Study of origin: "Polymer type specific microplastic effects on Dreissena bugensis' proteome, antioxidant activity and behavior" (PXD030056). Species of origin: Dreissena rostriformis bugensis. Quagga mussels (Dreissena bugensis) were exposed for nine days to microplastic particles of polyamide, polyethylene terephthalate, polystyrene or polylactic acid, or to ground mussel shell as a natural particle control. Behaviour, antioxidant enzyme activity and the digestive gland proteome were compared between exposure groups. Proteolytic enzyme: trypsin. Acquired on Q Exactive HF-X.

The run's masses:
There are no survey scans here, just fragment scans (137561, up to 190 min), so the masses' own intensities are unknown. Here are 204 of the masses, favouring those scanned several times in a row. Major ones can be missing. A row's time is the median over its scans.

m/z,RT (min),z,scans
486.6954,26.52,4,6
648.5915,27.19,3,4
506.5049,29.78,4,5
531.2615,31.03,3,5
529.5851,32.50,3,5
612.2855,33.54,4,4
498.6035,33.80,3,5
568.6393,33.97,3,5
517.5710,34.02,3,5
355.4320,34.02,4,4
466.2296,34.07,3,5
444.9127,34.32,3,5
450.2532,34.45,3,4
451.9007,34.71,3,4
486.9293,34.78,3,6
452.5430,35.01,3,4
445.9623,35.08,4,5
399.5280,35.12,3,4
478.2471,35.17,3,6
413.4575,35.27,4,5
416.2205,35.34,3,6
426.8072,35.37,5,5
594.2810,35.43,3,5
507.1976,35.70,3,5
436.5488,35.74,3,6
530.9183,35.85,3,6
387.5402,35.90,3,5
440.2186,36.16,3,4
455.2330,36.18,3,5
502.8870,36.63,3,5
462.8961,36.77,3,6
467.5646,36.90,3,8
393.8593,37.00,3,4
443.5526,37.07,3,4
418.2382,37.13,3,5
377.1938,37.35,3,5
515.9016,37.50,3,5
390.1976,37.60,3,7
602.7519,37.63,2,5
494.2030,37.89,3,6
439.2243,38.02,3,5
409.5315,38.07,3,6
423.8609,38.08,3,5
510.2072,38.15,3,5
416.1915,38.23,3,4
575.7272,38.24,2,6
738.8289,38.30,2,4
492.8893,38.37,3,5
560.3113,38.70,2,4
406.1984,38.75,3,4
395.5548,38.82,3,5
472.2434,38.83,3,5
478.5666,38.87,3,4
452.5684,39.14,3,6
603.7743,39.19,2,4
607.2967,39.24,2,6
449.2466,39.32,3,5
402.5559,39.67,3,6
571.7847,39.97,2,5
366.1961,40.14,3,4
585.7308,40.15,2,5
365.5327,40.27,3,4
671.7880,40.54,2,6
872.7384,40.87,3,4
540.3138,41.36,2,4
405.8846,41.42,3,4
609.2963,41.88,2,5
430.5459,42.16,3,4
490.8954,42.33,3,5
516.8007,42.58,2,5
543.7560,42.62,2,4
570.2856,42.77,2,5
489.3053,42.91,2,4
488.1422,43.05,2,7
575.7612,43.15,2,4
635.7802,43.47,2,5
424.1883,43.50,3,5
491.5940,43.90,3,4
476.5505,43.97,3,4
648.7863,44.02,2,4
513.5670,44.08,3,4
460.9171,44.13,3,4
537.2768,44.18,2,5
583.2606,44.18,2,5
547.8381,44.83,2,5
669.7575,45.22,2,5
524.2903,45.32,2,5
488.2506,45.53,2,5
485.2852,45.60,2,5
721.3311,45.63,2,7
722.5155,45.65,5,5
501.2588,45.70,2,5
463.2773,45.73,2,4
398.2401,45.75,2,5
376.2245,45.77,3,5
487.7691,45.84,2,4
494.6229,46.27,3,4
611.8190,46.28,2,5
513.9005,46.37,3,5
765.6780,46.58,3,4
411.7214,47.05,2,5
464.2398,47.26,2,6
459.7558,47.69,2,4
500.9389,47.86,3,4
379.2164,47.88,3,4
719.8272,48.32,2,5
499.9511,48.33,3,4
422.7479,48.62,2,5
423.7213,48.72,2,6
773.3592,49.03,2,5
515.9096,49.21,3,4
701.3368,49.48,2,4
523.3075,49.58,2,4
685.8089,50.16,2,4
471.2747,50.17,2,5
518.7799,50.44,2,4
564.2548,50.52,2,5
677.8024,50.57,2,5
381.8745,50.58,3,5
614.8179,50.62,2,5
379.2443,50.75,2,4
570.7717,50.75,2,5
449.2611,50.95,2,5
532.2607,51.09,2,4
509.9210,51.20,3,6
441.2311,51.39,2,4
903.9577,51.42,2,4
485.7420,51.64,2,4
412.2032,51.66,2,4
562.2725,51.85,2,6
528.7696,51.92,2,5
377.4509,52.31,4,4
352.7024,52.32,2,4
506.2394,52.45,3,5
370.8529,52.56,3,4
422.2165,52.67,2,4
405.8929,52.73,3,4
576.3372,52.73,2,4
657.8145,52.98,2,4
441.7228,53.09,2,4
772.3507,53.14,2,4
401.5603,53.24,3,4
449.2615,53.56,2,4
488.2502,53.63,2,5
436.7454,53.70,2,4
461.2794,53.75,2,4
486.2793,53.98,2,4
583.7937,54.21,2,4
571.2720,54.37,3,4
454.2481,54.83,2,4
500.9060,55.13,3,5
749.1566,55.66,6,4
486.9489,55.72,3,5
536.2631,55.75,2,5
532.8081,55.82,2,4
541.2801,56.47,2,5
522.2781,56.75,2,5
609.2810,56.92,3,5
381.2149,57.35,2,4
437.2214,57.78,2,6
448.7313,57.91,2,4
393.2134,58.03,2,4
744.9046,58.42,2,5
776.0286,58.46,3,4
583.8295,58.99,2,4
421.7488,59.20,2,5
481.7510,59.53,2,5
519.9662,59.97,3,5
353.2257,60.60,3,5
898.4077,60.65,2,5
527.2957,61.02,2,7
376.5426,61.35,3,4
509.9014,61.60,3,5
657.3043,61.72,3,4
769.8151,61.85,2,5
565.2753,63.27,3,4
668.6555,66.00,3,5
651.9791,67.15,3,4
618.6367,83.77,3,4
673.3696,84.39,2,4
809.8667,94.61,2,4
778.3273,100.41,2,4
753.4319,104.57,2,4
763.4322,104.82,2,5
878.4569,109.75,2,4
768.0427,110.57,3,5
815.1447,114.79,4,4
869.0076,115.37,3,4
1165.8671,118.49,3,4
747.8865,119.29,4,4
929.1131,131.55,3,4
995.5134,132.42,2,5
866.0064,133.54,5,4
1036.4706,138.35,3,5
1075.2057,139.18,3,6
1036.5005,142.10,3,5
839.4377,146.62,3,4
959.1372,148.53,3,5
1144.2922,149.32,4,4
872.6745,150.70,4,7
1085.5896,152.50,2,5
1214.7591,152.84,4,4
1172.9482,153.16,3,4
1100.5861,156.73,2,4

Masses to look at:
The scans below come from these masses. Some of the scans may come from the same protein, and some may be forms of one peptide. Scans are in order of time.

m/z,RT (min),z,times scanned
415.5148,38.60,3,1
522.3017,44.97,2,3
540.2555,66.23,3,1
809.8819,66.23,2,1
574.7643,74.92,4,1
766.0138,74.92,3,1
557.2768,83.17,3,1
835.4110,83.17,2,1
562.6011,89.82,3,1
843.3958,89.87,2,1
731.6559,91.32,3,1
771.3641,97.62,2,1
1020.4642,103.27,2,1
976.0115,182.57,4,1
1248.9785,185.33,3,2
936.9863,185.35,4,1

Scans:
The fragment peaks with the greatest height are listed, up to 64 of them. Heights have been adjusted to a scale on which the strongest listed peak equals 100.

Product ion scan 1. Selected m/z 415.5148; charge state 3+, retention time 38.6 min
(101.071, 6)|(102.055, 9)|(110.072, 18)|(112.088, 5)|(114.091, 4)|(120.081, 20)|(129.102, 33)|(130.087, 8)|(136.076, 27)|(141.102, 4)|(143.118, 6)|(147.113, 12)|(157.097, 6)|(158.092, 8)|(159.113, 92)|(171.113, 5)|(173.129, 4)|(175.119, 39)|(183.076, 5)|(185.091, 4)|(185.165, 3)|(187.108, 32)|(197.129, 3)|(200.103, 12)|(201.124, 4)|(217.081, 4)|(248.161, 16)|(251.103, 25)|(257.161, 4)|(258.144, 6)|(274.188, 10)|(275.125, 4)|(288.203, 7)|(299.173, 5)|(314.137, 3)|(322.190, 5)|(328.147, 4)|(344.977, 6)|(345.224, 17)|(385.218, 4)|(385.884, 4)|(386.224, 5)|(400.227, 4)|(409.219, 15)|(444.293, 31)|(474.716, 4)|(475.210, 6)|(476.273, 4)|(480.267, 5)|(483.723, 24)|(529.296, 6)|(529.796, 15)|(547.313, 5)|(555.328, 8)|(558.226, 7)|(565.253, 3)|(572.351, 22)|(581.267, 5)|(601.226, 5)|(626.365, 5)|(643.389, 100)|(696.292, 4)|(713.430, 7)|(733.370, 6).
Hits: {"DYNRDGDSFR": "99%"}
From: F-actin-capping protein subunit beta (DPMN_120165, A0A9D4GMS8, Dreissena polymorpha)
Interpreted peaks: {"175.119": "y1 +R", "322.190": "y2 +F", "409.219": "y3 +S", "581.267": "y5 +GD", "696.292": "y6 +D", "483.723": "y8^2+ +NR", "565.253": "y9^2+ +Y", "275.125": "b4^2+", "158.092": "y1-NH3", "474.716": "y8-H2O^2+", "475.210": "y8-NH3^2+", "251.103": "a2", "112.088": "imm(R-NH3)", "120.081": "imm(F)", "136.076": "imm(Y)"}

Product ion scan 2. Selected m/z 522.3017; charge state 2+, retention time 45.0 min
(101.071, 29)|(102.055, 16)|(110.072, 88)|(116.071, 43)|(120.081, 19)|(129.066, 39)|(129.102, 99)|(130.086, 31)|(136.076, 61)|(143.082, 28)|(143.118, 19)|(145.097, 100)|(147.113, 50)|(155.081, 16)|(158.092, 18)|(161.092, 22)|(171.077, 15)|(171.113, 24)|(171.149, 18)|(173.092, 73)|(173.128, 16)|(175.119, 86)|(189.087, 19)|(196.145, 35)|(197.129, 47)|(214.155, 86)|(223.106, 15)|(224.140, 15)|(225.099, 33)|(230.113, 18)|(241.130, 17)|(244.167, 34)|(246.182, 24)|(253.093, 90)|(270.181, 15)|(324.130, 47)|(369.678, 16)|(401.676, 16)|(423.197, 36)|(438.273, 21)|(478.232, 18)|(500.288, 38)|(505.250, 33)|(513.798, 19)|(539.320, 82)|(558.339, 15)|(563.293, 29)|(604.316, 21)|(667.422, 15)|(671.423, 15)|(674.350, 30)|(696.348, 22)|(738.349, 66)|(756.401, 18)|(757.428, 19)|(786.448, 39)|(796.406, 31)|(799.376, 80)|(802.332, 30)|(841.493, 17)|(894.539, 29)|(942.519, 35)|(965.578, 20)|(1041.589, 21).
Hits: {"TRDIVNGLR": "90%"}
From: F-actin-capping protein subunit beta (DPMN_120165, A0A9D4GMS8, Dreissena polymorpha)
Interpreted peaks: {"175.119": "y1 +R", "558.339": "y5", "671.423": "y6 +I", "786.448": "y7 +D", "756.401": "b7", "158.092": "y1-NH3", "241.130": "b2-NH3"}
Probably co-isolated: DHAVVVGQYRPPPK [z=3] - y1 147.113, y2 244.167, b2 253.093, b3 324.130, b4 423.197, y4 438.273, y8 942.519, y9 1041.589

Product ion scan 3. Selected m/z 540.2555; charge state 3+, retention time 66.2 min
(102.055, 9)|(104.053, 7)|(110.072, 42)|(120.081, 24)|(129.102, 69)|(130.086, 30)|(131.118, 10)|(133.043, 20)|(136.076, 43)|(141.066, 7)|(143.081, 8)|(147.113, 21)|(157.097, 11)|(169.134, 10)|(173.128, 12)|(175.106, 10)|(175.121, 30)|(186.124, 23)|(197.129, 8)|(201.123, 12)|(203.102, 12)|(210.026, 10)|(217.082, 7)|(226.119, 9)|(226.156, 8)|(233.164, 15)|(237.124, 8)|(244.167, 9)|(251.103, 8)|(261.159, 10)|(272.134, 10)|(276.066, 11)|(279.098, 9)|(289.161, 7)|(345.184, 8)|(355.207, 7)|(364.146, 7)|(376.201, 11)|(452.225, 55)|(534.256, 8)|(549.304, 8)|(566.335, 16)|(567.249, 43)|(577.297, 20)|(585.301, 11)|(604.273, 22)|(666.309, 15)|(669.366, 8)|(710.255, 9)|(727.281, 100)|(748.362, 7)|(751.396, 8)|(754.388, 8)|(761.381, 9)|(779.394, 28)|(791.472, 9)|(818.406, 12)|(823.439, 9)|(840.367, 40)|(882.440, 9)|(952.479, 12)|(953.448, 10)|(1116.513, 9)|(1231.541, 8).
Hits: {"TTGKDYLLC(cam)DYNR": "99%"}
From: F-actin-capping protein subunit beta (DPMN_120165, A0A9D4GMS8, Dreissena polymorpha)
Interpreted peaks: {"175.121": "y1 +R", "289.161": "y2 +N", "452.225": "y3 +Y", "567.249": "y4 +D", "727.281": "y5 +C(cam)", "364.146": "y5^2+", "840.367": "y6 +L", "953.448": "y7 +L", "1116.513": "y8 +Y", "1231.541": "y9 +D", "203.102": "b2 +TT", "666.309": "b6", "779.394": "b7 +L", "272.134": "y2-NH3", "710.255": "y5-NH3", "761.381": "b7-H2O", "175.106": "a2", "751.396": "a7", "534.256": "prec-H2O^3+", "186.124": "int(GK)", "251.103": "int(DY-CO)", "276.066": "int(C(cam)D)", "279.098": "int(DY)", "133.043": "imm(C(cam))", "136.076": "imm(Y)"}

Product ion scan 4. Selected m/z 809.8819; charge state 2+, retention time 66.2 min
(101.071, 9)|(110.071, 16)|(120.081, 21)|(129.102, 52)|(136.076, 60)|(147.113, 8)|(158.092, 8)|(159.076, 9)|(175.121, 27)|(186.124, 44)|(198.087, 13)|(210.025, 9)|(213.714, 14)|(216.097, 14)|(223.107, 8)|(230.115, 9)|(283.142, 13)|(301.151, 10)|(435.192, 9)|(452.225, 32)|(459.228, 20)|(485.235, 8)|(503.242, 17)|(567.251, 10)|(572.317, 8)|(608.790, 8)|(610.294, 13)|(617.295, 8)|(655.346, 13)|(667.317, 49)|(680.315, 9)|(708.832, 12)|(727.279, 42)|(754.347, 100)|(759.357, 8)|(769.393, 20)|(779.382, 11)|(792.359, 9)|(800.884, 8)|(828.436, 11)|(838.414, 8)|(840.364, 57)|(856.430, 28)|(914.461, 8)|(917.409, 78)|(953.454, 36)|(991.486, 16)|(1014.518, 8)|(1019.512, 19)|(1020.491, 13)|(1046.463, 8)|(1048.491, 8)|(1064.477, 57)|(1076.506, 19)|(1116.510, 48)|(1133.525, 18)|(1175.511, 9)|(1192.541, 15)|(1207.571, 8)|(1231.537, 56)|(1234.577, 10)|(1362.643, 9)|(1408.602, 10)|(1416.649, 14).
The same neutral mass as scan 3, in a different charge state and at about the same time. Shared peaks include that scan's y1, y3, y4, y5, y6, y7, y8 and y9.
Hits: {"TTGKDYLLC(cam)DYNR": "99%"}
From: F-actin-capping protein subunit beta (DPMN_120165, A0A9D4GMS8, Dreissena polymorpha)
Interpreted peaks: {"175.121": "y1 +R", "452.225": "y3 +YN", "567.251": "y4 +D", "727.279": "y5 +C(cam)", "840.364": "y6 +L", "953.454": "y7 +L", "1116.510": "y8 +Y", "1231.537": "y9 +D", "680.315": "y10^2+ +K", "1416.649": "y11 +G", "708.832": "y11^2+", "759.357": "y12^2+ +T", "503.242": "b5", "779.382": "b7 +YL", "158.092": "y1-NH3", "435.192": "y3-NH3", "485.235": "b5-H2O", "800.884": "prec-H2O^2+", "301.151": "int(GKD)", "136.076": "imm(Y)"}

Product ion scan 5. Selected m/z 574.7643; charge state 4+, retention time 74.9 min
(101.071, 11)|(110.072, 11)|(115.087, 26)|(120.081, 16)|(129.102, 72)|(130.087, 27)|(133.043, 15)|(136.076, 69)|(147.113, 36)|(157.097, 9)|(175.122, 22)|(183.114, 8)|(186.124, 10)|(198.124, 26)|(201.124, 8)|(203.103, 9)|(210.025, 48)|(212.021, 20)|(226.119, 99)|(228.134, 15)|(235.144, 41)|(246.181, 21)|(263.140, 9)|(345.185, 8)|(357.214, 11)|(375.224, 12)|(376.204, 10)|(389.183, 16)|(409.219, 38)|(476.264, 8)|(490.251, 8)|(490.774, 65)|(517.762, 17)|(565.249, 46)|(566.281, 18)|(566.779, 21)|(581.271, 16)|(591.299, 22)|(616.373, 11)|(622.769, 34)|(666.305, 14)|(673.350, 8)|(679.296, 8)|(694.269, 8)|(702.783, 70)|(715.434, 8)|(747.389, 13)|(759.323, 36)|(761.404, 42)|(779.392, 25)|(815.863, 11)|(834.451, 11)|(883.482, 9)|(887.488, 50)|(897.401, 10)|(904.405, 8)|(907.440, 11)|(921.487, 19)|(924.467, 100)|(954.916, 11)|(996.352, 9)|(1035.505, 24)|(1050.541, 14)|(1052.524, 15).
Compared with scan 3, this peptide measures about 677.28 Da heavier. Recurring here: that scan's b2, b6, b7 and y1. Moved by the same mass, divided by the ion's charge: that scan's y5^2+ to 702.783 (y11^2+ here).
Hits: {"TTGKDYLLC(cam)DYNRDGDSFR": "99%"}
From: F-actin-capping protein subunit beta (DPMN_120165, A0A9D4GMS8, Dreissena polymorpha)
Interpreted peaks: {"175.122": "y1 +R", "409.219": "y3 +SF", "581.271": "y5 +GD", "565.249": "y9^2+", "622.769": "y10^2+ +D", "702.783": "y11^2+ +C(cam)", "759.323": "y12^2+ +L", "815.863": "y13^2+ +L", "897.401": "y14^2+ +Y", "954.916": "y15^2+ +D", "203.103": "b2 +TT", "666.305": "b6", "779.392": "b7 +L", "1052.524": "b9 +LC(cam)", "694.269": "y11-NH3^2+", "517.762": "b9-H2O^2+", "120.081": "imm(F)", "133.043": "imm(C(cam))", "136.076": "imm(Y)"}

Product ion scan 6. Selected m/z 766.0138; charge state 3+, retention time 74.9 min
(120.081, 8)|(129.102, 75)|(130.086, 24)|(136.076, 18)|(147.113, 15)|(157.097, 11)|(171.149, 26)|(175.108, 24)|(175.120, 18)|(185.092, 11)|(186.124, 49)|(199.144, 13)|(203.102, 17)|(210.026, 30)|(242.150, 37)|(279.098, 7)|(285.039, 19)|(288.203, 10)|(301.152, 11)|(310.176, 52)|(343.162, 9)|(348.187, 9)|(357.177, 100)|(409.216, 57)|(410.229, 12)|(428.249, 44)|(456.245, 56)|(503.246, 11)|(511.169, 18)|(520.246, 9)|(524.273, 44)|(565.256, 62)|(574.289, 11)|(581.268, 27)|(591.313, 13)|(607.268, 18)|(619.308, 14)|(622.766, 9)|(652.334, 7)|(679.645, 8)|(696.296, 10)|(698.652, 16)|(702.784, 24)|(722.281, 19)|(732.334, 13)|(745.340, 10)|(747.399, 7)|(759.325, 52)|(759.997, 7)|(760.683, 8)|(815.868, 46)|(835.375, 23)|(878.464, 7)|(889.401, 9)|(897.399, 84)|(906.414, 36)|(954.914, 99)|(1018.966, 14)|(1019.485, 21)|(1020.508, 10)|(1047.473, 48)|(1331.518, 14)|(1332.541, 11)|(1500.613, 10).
The same neutral mass as scan 5, in a different charge state and at about the same time. The peaks in common include that scan's y5, y9^2+, y10^2+, y11^2+, y12^2+, y13^2+, y14^2+ and y15^2+.
Hits: {"TTGKDYLLC(cam)DYNRDGDSFR": "99%"}
From: F-actin-capping protein subunit beta (DPMN_120165, A0A9D4GMS8, Dreissena polymorpha)
Interpreted peaks: {"175.120": "y1 +R", "409.216": "y3 +SF", "581.268": "y5 +GD", "696.296": "y6 +D", "565.256": "y9^2+ +YNR", "622.766": "y10^2+ +D", "702.784": "y11^2+ +C(cam)", "759.325": "y12^2+ +L", "815.868": "y13^2+ +L", "897.399": "y14^2+ +Y", "954.914": "y15^2+ +D", "1018.966": "y16^2+ +K", "679.645": "y16^3+", "1047.473": "y17^2+ +G", "698.652": "y17^3+", "732.334": "y18^3+ +T", "203.102": "b2 +TT", "503.246": "b5 +GKD", "835.375": "y7-NH3", "1500.613": "y12-NH3", "185.092": "b2-H2O", "175.108": "a2", "186.124": "int(GK)", "279.098": "int(DY)", "301.152": "int(GKD)", "120.081": "imm(F)", "136.076": "imm(Y)"}

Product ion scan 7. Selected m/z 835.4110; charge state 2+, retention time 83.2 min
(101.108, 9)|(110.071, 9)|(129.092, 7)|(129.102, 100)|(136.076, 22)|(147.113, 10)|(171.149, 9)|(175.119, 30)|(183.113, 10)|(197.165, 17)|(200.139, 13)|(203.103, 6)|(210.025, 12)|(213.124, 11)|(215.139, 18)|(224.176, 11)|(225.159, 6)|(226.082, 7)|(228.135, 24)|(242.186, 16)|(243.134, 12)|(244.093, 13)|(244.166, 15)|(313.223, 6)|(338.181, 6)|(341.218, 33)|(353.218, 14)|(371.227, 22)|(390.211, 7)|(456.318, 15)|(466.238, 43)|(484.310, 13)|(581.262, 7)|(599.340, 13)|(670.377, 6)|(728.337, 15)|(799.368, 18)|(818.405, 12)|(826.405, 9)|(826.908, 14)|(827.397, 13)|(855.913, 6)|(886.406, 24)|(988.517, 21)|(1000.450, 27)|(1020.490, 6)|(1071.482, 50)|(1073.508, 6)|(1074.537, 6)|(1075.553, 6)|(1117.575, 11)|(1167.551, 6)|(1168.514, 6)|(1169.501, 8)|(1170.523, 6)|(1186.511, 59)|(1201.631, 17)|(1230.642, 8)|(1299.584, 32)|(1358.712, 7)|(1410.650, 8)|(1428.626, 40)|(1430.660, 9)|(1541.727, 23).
Hits: {"KLEIDANSAFDQYR": "99%"}
From: F-actin-capping protein subunit beta (DPMN_120165, A0A9D4GMS8, Dreissena polymorpha)
Interpreted peaks: {"175.119": "y1 +R", "338.181": "y2 +Y", "466.238": "y3 +Q", "581.262": "y4 +D", "728.337": "y5 +F", "799.368": "y6 +A", "886.406": "y7 +S", "1000.450": "y8 +N", "1071.482": "y9 +A", "1186.511": "y10 +D", "1299.584": "y11 +I", "1428.626": "y12 +E", "1541.727": "y13 +L", "242.186": "b2 +KL", "371.227": "b3 +E", "484.310": "b4 +I", "599.340": "b5 +D", "670.377": "b6 +A", "1168.514": "y10-H2O", "1169.501": "y10-NH3", "1410.650": "y12-H2O", "224.176": "b2-H2O", "225.159": "b2-NH3", "353.218": "b3-H2O", "101.108": "a1", "456.318": "a4", "826.405": "prec-H2O^2+", "826.908": "prec-NH3^2+", "215.139": "int(LE-CO)", "243.134": "int(LE)", "244.093": "int(DQ)", "136.076": "imm(Y)"}

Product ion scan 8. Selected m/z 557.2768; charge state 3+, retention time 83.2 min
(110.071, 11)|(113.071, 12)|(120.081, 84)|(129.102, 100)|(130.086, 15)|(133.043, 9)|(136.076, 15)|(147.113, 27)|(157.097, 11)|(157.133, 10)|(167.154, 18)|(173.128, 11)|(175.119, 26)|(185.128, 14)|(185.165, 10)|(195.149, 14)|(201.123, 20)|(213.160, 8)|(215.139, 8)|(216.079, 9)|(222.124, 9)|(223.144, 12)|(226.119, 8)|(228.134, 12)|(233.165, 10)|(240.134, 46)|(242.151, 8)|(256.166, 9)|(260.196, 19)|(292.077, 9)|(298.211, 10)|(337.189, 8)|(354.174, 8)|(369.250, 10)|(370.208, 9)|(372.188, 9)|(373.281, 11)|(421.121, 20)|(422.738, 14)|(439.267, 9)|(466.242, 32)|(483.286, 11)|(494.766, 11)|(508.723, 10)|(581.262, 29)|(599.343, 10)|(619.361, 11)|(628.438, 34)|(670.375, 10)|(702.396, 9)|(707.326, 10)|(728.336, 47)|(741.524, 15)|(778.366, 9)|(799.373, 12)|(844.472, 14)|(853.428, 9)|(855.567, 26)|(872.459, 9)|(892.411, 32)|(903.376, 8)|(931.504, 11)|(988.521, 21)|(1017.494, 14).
The same neutral mass as scan 7, at another charge and at about the same time. The peaks in common include that scan's b5, b6, y1, y3, y4, y5 and y6.
Hits: {"KLEIDANSAFDQYR": "99%"}
From: F-actin-capping protein subunit beta (DPMN_120165, A0A9D4GMS8, Dreissena polymorpha)
Interpreted peaks: {"175.119": "y1 +R", "466.242": "y3 +QY", "581.262": "y4 +D", "728.336": "y5 +F", "799.373": "y6 +A", "599.343": "b5", "670.375": "b6 +A", "120.081": "imm(F)", "136.076": "imm(Y)"}

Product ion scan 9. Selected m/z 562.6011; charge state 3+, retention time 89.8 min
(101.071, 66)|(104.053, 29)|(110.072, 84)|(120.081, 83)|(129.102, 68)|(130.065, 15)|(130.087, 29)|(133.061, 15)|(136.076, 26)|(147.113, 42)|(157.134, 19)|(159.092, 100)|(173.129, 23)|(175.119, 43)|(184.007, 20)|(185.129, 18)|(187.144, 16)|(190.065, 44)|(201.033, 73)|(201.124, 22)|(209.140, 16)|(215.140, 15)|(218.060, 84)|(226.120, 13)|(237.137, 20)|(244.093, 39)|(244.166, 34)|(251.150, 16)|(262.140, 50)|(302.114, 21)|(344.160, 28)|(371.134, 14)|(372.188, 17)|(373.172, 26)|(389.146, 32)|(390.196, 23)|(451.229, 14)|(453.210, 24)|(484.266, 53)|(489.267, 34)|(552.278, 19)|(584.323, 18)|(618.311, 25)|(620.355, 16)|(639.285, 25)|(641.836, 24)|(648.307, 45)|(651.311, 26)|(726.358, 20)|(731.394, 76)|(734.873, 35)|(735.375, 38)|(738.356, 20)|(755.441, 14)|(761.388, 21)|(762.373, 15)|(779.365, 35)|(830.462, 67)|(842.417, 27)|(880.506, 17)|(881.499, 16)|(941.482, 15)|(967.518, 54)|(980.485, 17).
Hits: {"GC(cam)WDSIHVIEVQDK": "99%"}
From: F-actin-capping protein subunit beta (DPMN_120165, A0A9D4GMS8, Dreissena polymorpha)
Interpreted peaks: {"147.113": "y1 +K", "262.140": "y2 +D", "390.196": "y3 +Q", "489.267": "y4 +V", "618.311": "y5 +E", "731.394": "y6 +I", "830.462": "y7 +V", "967.518": "y8 +H", "484.266": "y8^2+", "584.323": "y10^2+ +SI", "641.836": "y11^2+ +D", "734.873": "y12^2+ +W", "218.060": "b2 +GC(cam)", "129.102": "y1-H2O", "130.087": "y1-NH3", "372.188": "y3-H2O", "373.172": "y3-NH3", "726.358": "y12-NH3^2+", "190.065": "a2", "173.129": "int(SI-CO)", "201.124": "int(SI)", "209.140": "int(HV-CO)", "237.137": "int(HV)", "244.093": "int(QD)", "251.150": "int(IH)", "302.114": "int(WD)", "371.134": "int(WDS-H2O)", "389.146": "int(WDS)", "453.210": "int(DSIH)", "101.071": "imm(Q)", "110.072": "imm(H)", "159.092": "imm(W)", "735.375": "y12^2+ 13C"}

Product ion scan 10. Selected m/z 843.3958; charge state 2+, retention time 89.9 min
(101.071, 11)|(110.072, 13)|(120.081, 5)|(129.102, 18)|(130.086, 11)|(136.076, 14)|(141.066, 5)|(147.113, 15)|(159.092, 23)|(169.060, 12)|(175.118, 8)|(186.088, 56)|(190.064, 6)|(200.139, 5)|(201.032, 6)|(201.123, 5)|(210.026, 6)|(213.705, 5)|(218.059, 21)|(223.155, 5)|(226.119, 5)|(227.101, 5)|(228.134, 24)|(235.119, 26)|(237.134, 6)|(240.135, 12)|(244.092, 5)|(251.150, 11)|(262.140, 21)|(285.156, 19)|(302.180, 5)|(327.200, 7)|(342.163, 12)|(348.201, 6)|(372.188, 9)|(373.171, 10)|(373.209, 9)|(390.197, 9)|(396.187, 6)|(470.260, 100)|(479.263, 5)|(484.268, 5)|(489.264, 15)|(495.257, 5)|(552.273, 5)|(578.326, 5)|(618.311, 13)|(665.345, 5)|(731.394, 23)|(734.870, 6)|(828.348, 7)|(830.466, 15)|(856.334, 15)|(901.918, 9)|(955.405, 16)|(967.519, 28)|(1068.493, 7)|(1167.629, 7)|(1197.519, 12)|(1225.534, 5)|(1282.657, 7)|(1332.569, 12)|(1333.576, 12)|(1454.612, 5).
Same neutral mass as scan 9, at another charge and at about the same time. Recurring here: scan 9's y3, y4, y5, y6, y7, y8, y8^2+ and y12^2+.
Hits: {"GC(cam)WDSIHVIEVQDK": "90%"}
From: F-actin-capping protein subunit beta (DPMN_120165, A0A9D4GMS8, Dreissena polymorpha)
Interpreted peaks: {"147.113": "y1 +K", "262.140": "y2 +D", "390.197": "y3 +Q", "489.264": "y4 +V", "618.311": "y5 +E", "731.394": "y6 +I", "830.466": "y7 +V", "967.519": "y8 +H", "484.268": "y8^2+", "1167.629": "y10 +SI", "1282.657": "y11 +D", "734.870": "y12^2+ +W", "218.059": "b2 +GC(cam)", "856.334": "b7", "955.405": "b8 +V", "1068.493": "b9 +I", "1197.519": "b10 +E", "129.102": "y1-H2O", "130.086": "y1-NH3", "372.188": "y3-H2O", "373.171": "y3-NH3", "190.064": "a2", "828.348": "a7", "470.260": "int(IEVQ)", "479.263": "int(HVIE)", "101.071": "imm(Q)", "110.072": "imm(H)", "159.092": "imm(W)"}

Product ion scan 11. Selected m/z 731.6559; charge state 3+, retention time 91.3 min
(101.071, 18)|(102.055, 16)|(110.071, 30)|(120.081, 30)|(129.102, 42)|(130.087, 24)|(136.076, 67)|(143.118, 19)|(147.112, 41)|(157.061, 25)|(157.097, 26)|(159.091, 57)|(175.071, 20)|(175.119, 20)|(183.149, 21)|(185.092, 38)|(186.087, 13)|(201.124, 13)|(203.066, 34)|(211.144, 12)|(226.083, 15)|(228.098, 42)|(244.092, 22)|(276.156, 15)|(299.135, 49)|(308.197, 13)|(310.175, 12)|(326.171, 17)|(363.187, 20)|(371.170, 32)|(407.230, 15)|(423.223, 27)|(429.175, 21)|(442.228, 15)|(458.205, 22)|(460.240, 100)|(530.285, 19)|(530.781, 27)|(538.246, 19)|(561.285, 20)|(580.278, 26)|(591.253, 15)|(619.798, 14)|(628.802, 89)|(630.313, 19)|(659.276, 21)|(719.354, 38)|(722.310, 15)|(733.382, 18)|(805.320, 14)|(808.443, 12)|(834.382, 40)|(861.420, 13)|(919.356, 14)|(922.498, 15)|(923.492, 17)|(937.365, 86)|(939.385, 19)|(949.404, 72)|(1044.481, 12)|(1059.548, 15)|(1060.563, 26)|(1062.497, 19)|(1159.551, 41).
Hits: {"SPWSNSYDPPLDDGTTPSEK": "99%"}
From: F-actin-capping protein subunit beta (DPMN_120165, A0A9D4GMS8, Dreissena polymorpha)
Interpreted peaks: {"147.112": "y1 +K", "276.156": "y2 +E", "363.187": "y3 +S", "460.240": "y4 +P", "561.285": "y5 +T", "719.354": "y7 +GT", "834.382": "y8 +D", "949.404": "y9 +D", "1062.497": "y10 +L", "1159.551": "y11 +P", "580.278": "y11^2+", "628.802": "y12^2+ +P", "185.092": "b2 +SP", "371.170": "b3 +W", "458.205": "b4 +S", "659.276": "b6 +NS", "937.365": "b8 +YD", "129.102": "y1-H2O", "130.087": "y1-NH3", "442.228": "y4-H2O", "1044.481": "y10-H2O", "619.798": "y12-H2O^2+", "805.320": "b7-NH3", "919.356": "b8-H2O", "157.097": "a2", "183.149": "int(PL-CO)", "211.144": "int(PL)", "308.197": "int(PPL)", "326.171": "int(PLD)", "423.223": "int(DPPL)", "538.246": "int(PPLDD)", "102.055": "imm(E)", "136.076": "imm(Y)", "159.091": "imm(W)"}

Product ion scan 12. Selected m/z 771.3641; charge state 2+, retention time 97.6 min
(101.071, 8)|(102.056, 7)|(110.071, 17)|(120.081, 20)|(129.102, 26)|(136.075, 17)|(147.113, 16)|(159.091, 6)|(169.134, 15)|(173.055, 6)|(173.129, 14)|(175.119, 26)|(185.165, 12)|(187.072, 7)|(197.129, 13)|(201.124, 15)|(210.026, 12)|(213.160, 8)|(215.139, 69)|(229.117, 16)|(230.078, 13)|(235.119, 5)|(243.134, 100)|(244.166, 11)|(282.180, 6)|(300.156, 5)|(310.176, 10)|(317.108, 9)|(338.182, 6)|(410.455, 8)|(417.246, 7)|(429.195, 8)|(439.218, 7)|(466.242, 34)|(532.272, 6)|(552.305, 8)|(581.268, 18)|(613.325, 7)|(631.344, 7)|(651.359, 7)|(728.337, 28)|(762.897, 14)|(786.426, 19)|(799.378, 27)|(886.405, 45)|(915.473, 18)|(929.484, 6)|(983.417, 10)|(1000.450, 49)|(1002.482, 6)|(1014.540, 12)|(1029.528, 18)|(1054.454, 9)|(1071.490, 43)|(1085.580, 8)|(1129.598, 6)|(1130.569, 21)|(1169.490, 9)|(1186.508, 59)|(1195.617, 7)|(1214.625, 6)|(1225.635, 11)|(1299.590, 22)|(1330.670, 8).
Relative to scan 7, the neutral mass is about 128.09 Da lighter. Recurring here: that scan's y4, y5, y6, y7, y8, y9, y10 and y11. Shifted by that mass: that scan's b3 to 243.134 (b2 here).
Hits: {"LEIDANSAFDQYR": "99%"}
From: F-actin-capping protein subunit beta (DPMN_120165, A0A9D4GMS8, Dreissena polymorpha)
Interpreted peaks: {"175.119": "y1 +R", "338.182": "y2 +Y", "466.242": "y3 +Q", "581.268": "y4 +D", "728.337": "y5 +F", "799.378": "y6 +A", "886.405": "y7 +S", "1000.450": "y8 +N", "1071.490": "y9 +A", "1186.508": "y10 +D", "1299.590": "y11 +I", "243.134": "b2 +LE", "983.417": "y8-NH3", "1054.454": "y9-NH3", "1169.490": "y10-NH3", "215.139": "a2", "187.072": "int(DA)", "201.124": "int(ID-CO)", "229.117": "int(ID)", "300.156": "int(IDA)", "429.195": "int(EIDA)", "101.071": "imm(Q)", "102.056": "imm(E)", "120.081": "imm(F)", "136.075": "imm(Y)"}

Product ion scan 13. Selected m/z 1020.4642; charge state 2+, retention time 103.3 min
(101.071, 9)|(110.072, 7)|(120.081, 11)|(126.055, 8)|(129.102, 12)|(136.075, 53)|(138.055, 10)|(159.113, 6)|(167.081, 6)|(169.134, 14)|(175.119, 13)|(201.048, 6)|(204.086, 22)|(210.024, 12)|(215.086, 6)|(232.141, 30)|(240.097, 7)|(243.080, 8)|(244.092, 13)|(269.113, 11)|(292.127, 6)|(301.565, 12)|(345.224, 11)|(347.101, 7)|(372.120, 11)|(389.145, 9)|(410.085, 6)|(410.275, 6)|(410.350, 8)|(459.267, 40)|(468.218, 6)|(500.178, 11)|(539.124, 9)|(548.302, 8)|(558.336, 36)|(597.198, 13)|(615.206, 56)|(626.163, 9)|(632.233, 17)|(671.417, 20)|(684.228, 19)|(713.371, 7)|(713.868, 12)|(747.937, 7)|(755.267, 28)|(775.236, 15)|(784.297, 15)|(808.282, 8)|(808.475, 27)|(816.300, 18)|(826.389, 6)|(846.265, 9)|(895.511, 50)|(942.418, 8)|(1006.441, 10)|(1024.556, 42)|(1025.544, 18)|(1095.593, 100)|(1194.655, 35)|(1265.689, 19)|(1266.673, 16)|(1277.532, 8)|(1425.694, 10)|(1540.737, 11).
Hits: {"(pyro)-QMEQDC(cam)AVAESHLVNIGR": "99%"}
From: F-actin-capping protein subunit beta (DPMN_120165, A0A9D4GMS8, Dreissena polymorpha)
Interpreted peaks: {"175.119": "y1 +R", "232.141": "y2 +G", "345.224": "y3 +I", "459.267": "y4 +N", "558.336": "y5 +V", "671.417": "y6 +L", "808.475": "y7 +H", "895.511": "y8 +S", "1024.556": "y9 +E", "1095.593": "y10 +A", "548.302": "y10^2+", "1194.655": "y11 +V", "1265.689": "y12 +A", "713.371": "y13^2+ +C(cam)", "1540.737": "y14 +D", "243.080": "b2 +(pyro)-QM", "372.120": "b3 +E", "500.178": "b4 +Q", "615.206": "b5 +D", "775.236": "b6 +C(cam)", "846.265": "b7 +A", "826.389": "y15-NH3^2+", "597.198": "b5-H2O", "215.086": "a2", "244.092": "int(QD)", "347.101": "int(DC(cam)A)", "101.071": "imm(Q)", "110.072": "imm(H)", "713.868": "y13^2+ 13C"}

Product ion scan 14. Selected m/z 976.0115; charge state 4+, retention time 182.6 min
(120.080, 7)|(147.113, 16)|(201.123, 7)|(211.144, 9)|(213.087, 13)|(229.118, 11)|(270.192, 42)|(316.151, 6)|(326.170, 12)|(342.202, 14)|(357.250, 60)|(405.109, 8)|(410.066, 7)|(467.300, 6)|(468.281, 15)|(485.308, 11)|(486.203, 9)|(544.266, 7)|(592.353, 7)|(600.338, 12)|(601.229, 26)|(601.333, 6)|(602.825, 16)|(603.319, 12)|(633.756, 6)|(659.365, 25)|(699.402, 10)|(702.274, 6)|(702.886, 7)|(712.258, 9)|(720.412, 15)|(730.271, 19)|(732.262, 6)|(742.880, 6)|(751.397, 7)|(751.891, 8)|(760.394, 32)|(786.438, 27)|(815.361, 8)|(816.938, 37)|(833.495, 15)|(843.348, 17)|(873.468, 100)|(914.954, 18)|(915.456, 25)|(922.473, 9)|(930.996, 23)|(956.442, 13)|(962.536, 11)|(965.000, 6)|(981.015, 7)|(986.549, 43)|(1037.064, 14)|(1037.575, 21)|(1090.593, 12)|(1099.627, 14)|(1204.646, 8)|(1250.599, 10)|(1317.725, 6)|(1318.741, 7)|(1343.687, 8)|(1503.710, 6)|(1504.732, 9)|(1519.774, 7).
Hits: {"RLPPQQIEQNLSDLIDLVPDLC(cam)DELLSSVDQPLK": "99%"}
From: F-actin-capping protein subunit beta (DPMN_120165, A0A9D4GMS8, Dreissena polymorpha)
Interpreted peaks: {"147.113": "y1 +K", "357.250": "y3 +PL", "485.308": "y4 +Q", "600.338": "y5 +D", "699.402": "y6 +V", "786.438": "y7 +S", "873.468": "y8 +S", "986.549": "y9 +L", "1099.627": "y10 +L", "1343.687": "y12 +DE", "1503.710": "y13 +C(cam)", "914.954": "y16^2+ +PDL", "270.192": "b2 +RL", "592.353": "b5 +PPQ", "720.412": "b6 +Q", "833.495": "b7 +I", "962.536": "b8 +E", "1090.593": "b9 +Q", "1204.646": "b10 +N", "602.825": "b10^2+", "1317.725": "b11 +L", "659.365": "b11^2+", "702.886": "b12^2+ +S", "1519.774": "b13 +D", "760.394": "b13^2+", "816.938": "b14^2+ +L", "930.996": "b16^2+ +ID", "1037.064": "b18^2+ +LV", "467.300": "y4-H2O", "468.281": "y4-NH3", "751.397": "b13-H2O^2+", "751.891": "b13-NH3^2+", "922.473": "b16-NH3^2+", "201.123": "int(LS)", "211.144": "int(LP)", "213.087": "int(PD)", "229.118": "int(DL)", "316.151": "int(LSD)", "326.170": "int(PDL)", "342.202": "int(DLI)", "405.109": "int(C(cam)DE)", "486.203": "int(PDLC(cam))", "601.229": "int(PDLC(cam)D)", "730.271": "int(PDLC(cam)DE)", "915.456": "y16^2+ 13C"}

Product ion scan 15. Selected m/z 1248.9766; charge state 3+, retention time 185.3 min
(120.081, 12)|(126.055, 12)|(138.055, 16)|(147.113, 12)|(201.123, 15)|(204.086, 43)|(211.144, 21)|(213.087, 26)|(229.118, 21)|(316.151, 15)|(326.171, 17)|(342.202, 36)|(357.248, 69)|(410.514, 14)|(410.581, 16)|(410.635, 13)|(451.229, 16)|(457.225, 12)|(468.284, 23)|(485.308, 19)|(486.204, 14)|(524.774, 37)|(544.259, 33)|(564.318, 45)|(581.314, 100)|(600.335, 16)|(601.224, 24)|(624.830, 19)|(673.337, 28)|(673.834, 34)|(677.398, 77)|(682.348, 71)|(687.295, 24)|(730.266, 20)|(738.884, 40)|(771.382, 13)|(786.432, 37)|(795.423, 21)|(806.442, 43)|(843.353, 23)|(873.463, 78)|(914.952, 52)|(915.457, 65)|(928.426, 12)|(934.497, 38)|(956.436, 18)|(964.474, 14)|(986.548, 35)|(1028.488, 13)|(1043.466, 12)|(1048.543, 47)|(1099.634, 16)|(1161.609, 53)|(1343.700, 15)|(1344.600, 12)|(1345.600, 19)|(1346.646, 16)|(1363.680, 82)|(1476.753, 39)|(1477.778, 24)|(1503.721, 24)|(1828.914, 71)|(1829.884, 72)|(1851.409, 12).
Relative to scan 14, this peptide measures about 156.11 Da lighter. Shared peaks include that scan's y5, y7, y8, y9, y10, y12, y13 and y16^2+. Moved by the same mass: scan 14's b7 to 677.398 (b6 here), b8 to 806.442 (b7 here), b9 to 934.497 (b8 here), b10 to 1048.543 (b9 here), b11 to 1161.609 (b10 here).
Hits: {"LPPQQIEQNLSDLIDLVPDLC(cam)DELLSSVDQPLK": "90%", "PLPQQIEQNLSDLIDLVPDLC(cam)DELLSSVDQPLK": "5%"}
The peaks leave doubt about the order of one residue pair.
From: F-actin-capping protein subunit beta (DPMN_120165, A0A9D4GMS8, Dreissena polymorpha)
Interpreted peaks for the first candidate: {"147.113": "y1 +K", "357.248": "y3 +PL", "485.308": "y4 +Q", "600.335": "y5 +D", "786.432": "y7 +SV", "873.463": "y8 +S", "986.548": "y9 +L", "1099.634": "y10 +L", "1343.700": "y12 +DE", "1503.721": "y13 +C(cam)", "1828.914": "y16 +PDL", "914.952": "y16^2+", "964.474": "y17^2+ +V", "211.144": "b2 +LP", "564.318": "b5 +PQQ", "677.398": "b6 +I", "806.442": "b7 +E", "934.497": "b8 +Q", "1048.543": "b9 +N", "1161.609": "b10 +L", "1363.680": "b12 +SD", "1476.753": "b13 +L", "468.284": "y4-NH3", "1346.646": "b12-NH3", "201.123": "int(LS)", "213.087": "int(PD)", "229.118": "int(DL)", "316.151": "int(LSD)", "326.171": "int(PDL)", "342.202": "int(DLI)", "451.229": "int(PPQQ)", "457.225": "int(DLID)", "486.204": "int(PDLC(cam))", "601.224": "int(PDLC(cam)D)", "730.266": "int(PDLC(cam)DE)", "915.457": "y16^2+ 13C"}

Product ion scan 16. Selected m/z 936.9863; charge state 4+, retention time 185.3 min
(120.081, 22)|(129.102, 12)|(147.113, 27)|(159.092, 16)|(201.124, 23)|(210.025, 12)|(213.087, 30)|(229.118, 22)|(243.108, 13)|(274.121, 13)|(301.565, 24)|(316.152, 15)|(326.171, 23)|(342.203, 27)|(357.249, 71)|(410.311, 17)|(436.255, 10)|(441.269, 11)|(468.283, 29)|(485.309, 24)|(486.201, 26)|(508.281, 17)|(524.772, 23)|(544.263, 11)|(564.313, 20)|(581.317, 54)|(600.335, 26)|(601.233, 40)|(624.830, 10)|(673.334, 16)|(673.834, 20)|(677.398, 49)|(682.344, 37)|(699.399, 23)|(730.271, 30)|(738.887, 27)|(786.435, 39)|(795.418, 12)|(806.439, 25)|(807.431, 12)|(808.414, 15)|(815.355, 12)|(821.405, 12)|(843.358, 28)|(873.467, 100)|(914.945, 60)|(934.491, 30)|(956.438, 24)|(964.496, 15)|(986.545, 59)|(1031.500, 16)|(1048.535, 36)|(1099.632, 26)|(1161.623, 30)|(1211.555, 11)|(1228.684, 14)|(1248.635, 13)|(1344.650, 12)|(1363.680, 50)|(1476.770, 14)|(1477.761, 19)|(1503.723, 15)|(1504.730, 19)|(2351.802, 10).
The same neutral mass as scan 15, in a different charge state and at about the same time. Recurring here: scan 15's y5, y7, y8, y9, y10, y13, y16^2+ and y17^2+.
Hits: {"LPPQQIEQNLSDLIDLVPDLC(cam)DELLSSVDQPLK": "90%", "PLPQQIEQNLSDLIDLVPDLC(cam)DELLSSVDQPLK": "10%"}
The peaks leave doubt about the order of one residue pair.
From: F-actin-capping protein subunit beta (DPMN_120165, A0A9D4GMS8, Dreissena polymorpha)
Interpreted peaks for the first candidate: {"147.113": "y1 +K", "357.249": "y3 +PL", "485.309": "y4 +Q", "600.335": "y5 +D", "699.399": "y6 +V", "786.435": "y7 +S", "873.467": "y8 +S", "986.545": "y9 +L", "1099.632": "y10 +L", "1228.684": "y11 +E", "1503.723": "y13 +C(cam)D", "914.945": "y16^2+ +PDL", "964.496": "y17^2+ +V", "436.255": "b4", "564.313": "b5 +Q", "677.398": "b6 +I", "806.439": "b7 +E", "934.491": "b8 +Q", "1048.535": "b9 +N", "1161.623": "b10 +L", "1363.680": "b12 +SD", "1476.770": "b13 +L", "129.102": "y1-H2O", "468.283": "y4-NH3", "1031.500": "b9-NH3", "201.124": "int(LS)", "213.087": "int(PD)", "229.118": "int(DL)", "243.108": "int(QN)", "274.121": "int(LC(cam))", "316.152": "int(LSD)", "326.171": "int(PDL)", "342.203": "int(DLI)", "441.269": "int(IDLV)", "486.201": "int(PDLC(cam))", "730.271": "int(PDLC(cam)DE)", "1477.761": "b13 13C", "1504.730": "y13 13C"}

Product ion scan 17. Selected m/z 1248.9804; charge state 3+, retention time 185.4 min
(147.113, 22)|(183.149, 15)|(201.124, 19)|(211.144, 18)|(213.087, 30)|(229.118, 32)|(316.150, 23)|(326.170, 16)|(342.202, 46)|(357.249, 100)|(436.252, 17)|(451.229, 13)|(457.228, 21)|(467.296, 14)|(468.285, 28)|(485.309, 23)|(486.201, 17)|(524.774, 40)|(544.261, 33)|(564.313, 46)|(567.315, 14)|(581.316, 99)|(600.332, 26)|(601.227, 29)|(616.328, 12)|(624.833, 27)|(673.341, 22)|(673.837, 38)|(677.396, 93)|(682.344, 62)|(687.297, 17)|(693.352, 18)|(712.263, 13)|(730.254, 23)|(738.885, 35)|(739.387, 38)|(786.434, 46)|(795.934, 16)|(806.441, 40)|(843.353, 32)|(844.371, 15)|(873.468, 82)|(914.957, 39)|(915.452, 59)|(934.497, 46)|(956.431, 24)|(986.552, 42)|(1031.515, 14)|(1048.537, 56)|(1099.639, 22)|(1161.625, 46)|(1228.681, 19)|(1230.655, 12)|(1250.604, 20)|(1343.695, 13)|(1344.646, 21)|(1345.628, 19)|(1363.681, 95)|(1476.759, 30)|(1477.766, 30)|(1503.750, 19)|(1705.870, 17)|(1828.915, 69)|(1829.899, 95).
Same neutral mass as scan 16, at another charge and at about the same time. Shared peaks include scan 16's y5, y7, y8, y9, y10, y11, y13 and y16^2+.
Hits: {"LPPQQIEQNLSDLIDLVPDLC(cam)DELLSSVDQPLK": "98%"}
From: F-actin-capping protein subunit beta (DPMN_120165, A0A9D4GMS8, Dreissena polymorpha)
Interpreted peaks: {"147.113": "y1 +K", "357.249": "y3 +PL", "485.309": "y4 +Q", "600.332": "y5 +D", "786.434": "y7 +SV", "873.468": "y8 +S", "986.552": "y9 +L", "1099.639": "y10 +L", "1228.681": "y11 +E", "1343.695": "y12 +D", "1503.750": "y13 +C(cam)", "1828.915": "y16 +PDL", "914.957": "y16^2+", "211.144": "b2 +LP", "436.252": "b4 +PQ", "564.313": "b5 +Q", "677.396": "b6 +I", "806.441": "b7 +E", "934.497": "b8 +Q", "1048.537": "b9 +N", "1161.625": "b10 +L", "1363.681": "b12 +SD", "1476.759": "b13 +L", "467.296": "y4-H2O", "468.285": "y4-NH3", "1031.515": "b9-NH3", "1230.655": "b11-H2O", "183.149": "a2", "201.124": "int(LS)", "213.087": "int(PD)", "229.118": "int(DL)", "316.150": "int(LSD)", "326.170": "int(PDL)", "342.202": "int(DLI)", "451.229": "int(PPQQ)", "457.228": "int(DLID)", "486.201": "int(PDLC(cam))", "601.227": "int(PDLC(cam)D)", "693.352": "int(PPQQIE)", "915.452": "y16^2+ 13C", "1477.766": "b13 13C"}

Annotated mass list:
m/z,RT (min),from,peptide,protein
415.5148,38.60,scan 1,DYNRDGDSFR,F-actin-capping protein subunit beta (A0A9D4GMS8)
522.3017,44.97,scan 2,TRDIVNGLR,F-actin-capping protein subunit beta (A0A9D4GMS8)
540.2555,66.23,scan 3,TTGKDYLLC(cam)DYNR,F-actin-capping protein subunit beta (A0A9D4GMS8)
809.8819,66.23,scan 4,TTGKDYLLC(cam)DYNR,F-actin-capping protein subunit beta (A0A9D4GMS8)
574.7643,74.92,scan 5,TTGKDYLLC(cam)DYNRDGDSFR,F-actin-capping protein subunit beta (A0A9D4GMS8)
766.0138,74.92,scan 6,TTGKDYLLC(cam)DYNRDGDSFR,F-actin-capping protein subunit beta (A0A9D4GMS8)
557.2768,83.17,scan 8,KLEIDANSAFDQYR,F-actin-capping protein subunit beta (A0A9D4GMS8)
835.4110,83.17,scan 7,KLEIDANSAFDQYR,F-actin-capping protein subunit beta (A0A9D4GMS8)
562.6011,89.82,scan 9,GC(cam)WDSIHVIEVQDK,F-actin-capping protein subunit beta (A0A9D4GMS8)
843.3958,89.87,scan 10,GC(cam)WDSIHVIEVQDK,F-actin-capping protein subunit beta (A0A9D4GMS8)
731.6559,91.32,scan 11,SPWSNSYDPPLDDGTTPSEK,F-actin-capping protein subunit beta (A0A9D4GMS8)
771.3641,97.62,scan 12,LEIDANSAFDQYR,F-actin-capping protein subunit beta (A0A9D4GMS8)
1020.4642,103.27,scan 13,(pyro)-QMEQDC(cam)AVAESHLVNIGR,F-actin-capping protein subunit beta (A0A9D4GMS8)
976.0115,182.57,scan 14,RLPPQQIEQNLSDLIDLVPDLC(cam)DELLSSVDQPLK,F-actin-capping protein subunit beta (A0A9D4GMS8)
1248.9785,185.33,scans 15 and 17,LPPQQIEQNLSDLIDLVPDLC(cam)DELLSSVDQPLK,F-actin-capping protein subunit beta (A0A9D4GMS8)
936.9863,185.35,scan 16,LPPQQIEQNLSDLIDLVPDLC(cam)DELLSSVDQPLK,F-actin-capping protein subunit beta (A0A9D4GMS8)

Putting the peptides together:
- Scans 1, 2, 3, 4, 5, 6, 7, 8, 9, 10, 11, 12, 13, 14, 15, 16 and 17: 11 peptides of F-actin-capping protein subunit beta (DPMN_120165, A0A9D4GMS8, Dreissena polymorpha). These scans cover residues 15-48, 54-92, 95-108, 146-159, 196-213 and 234-242 of its 271 residues.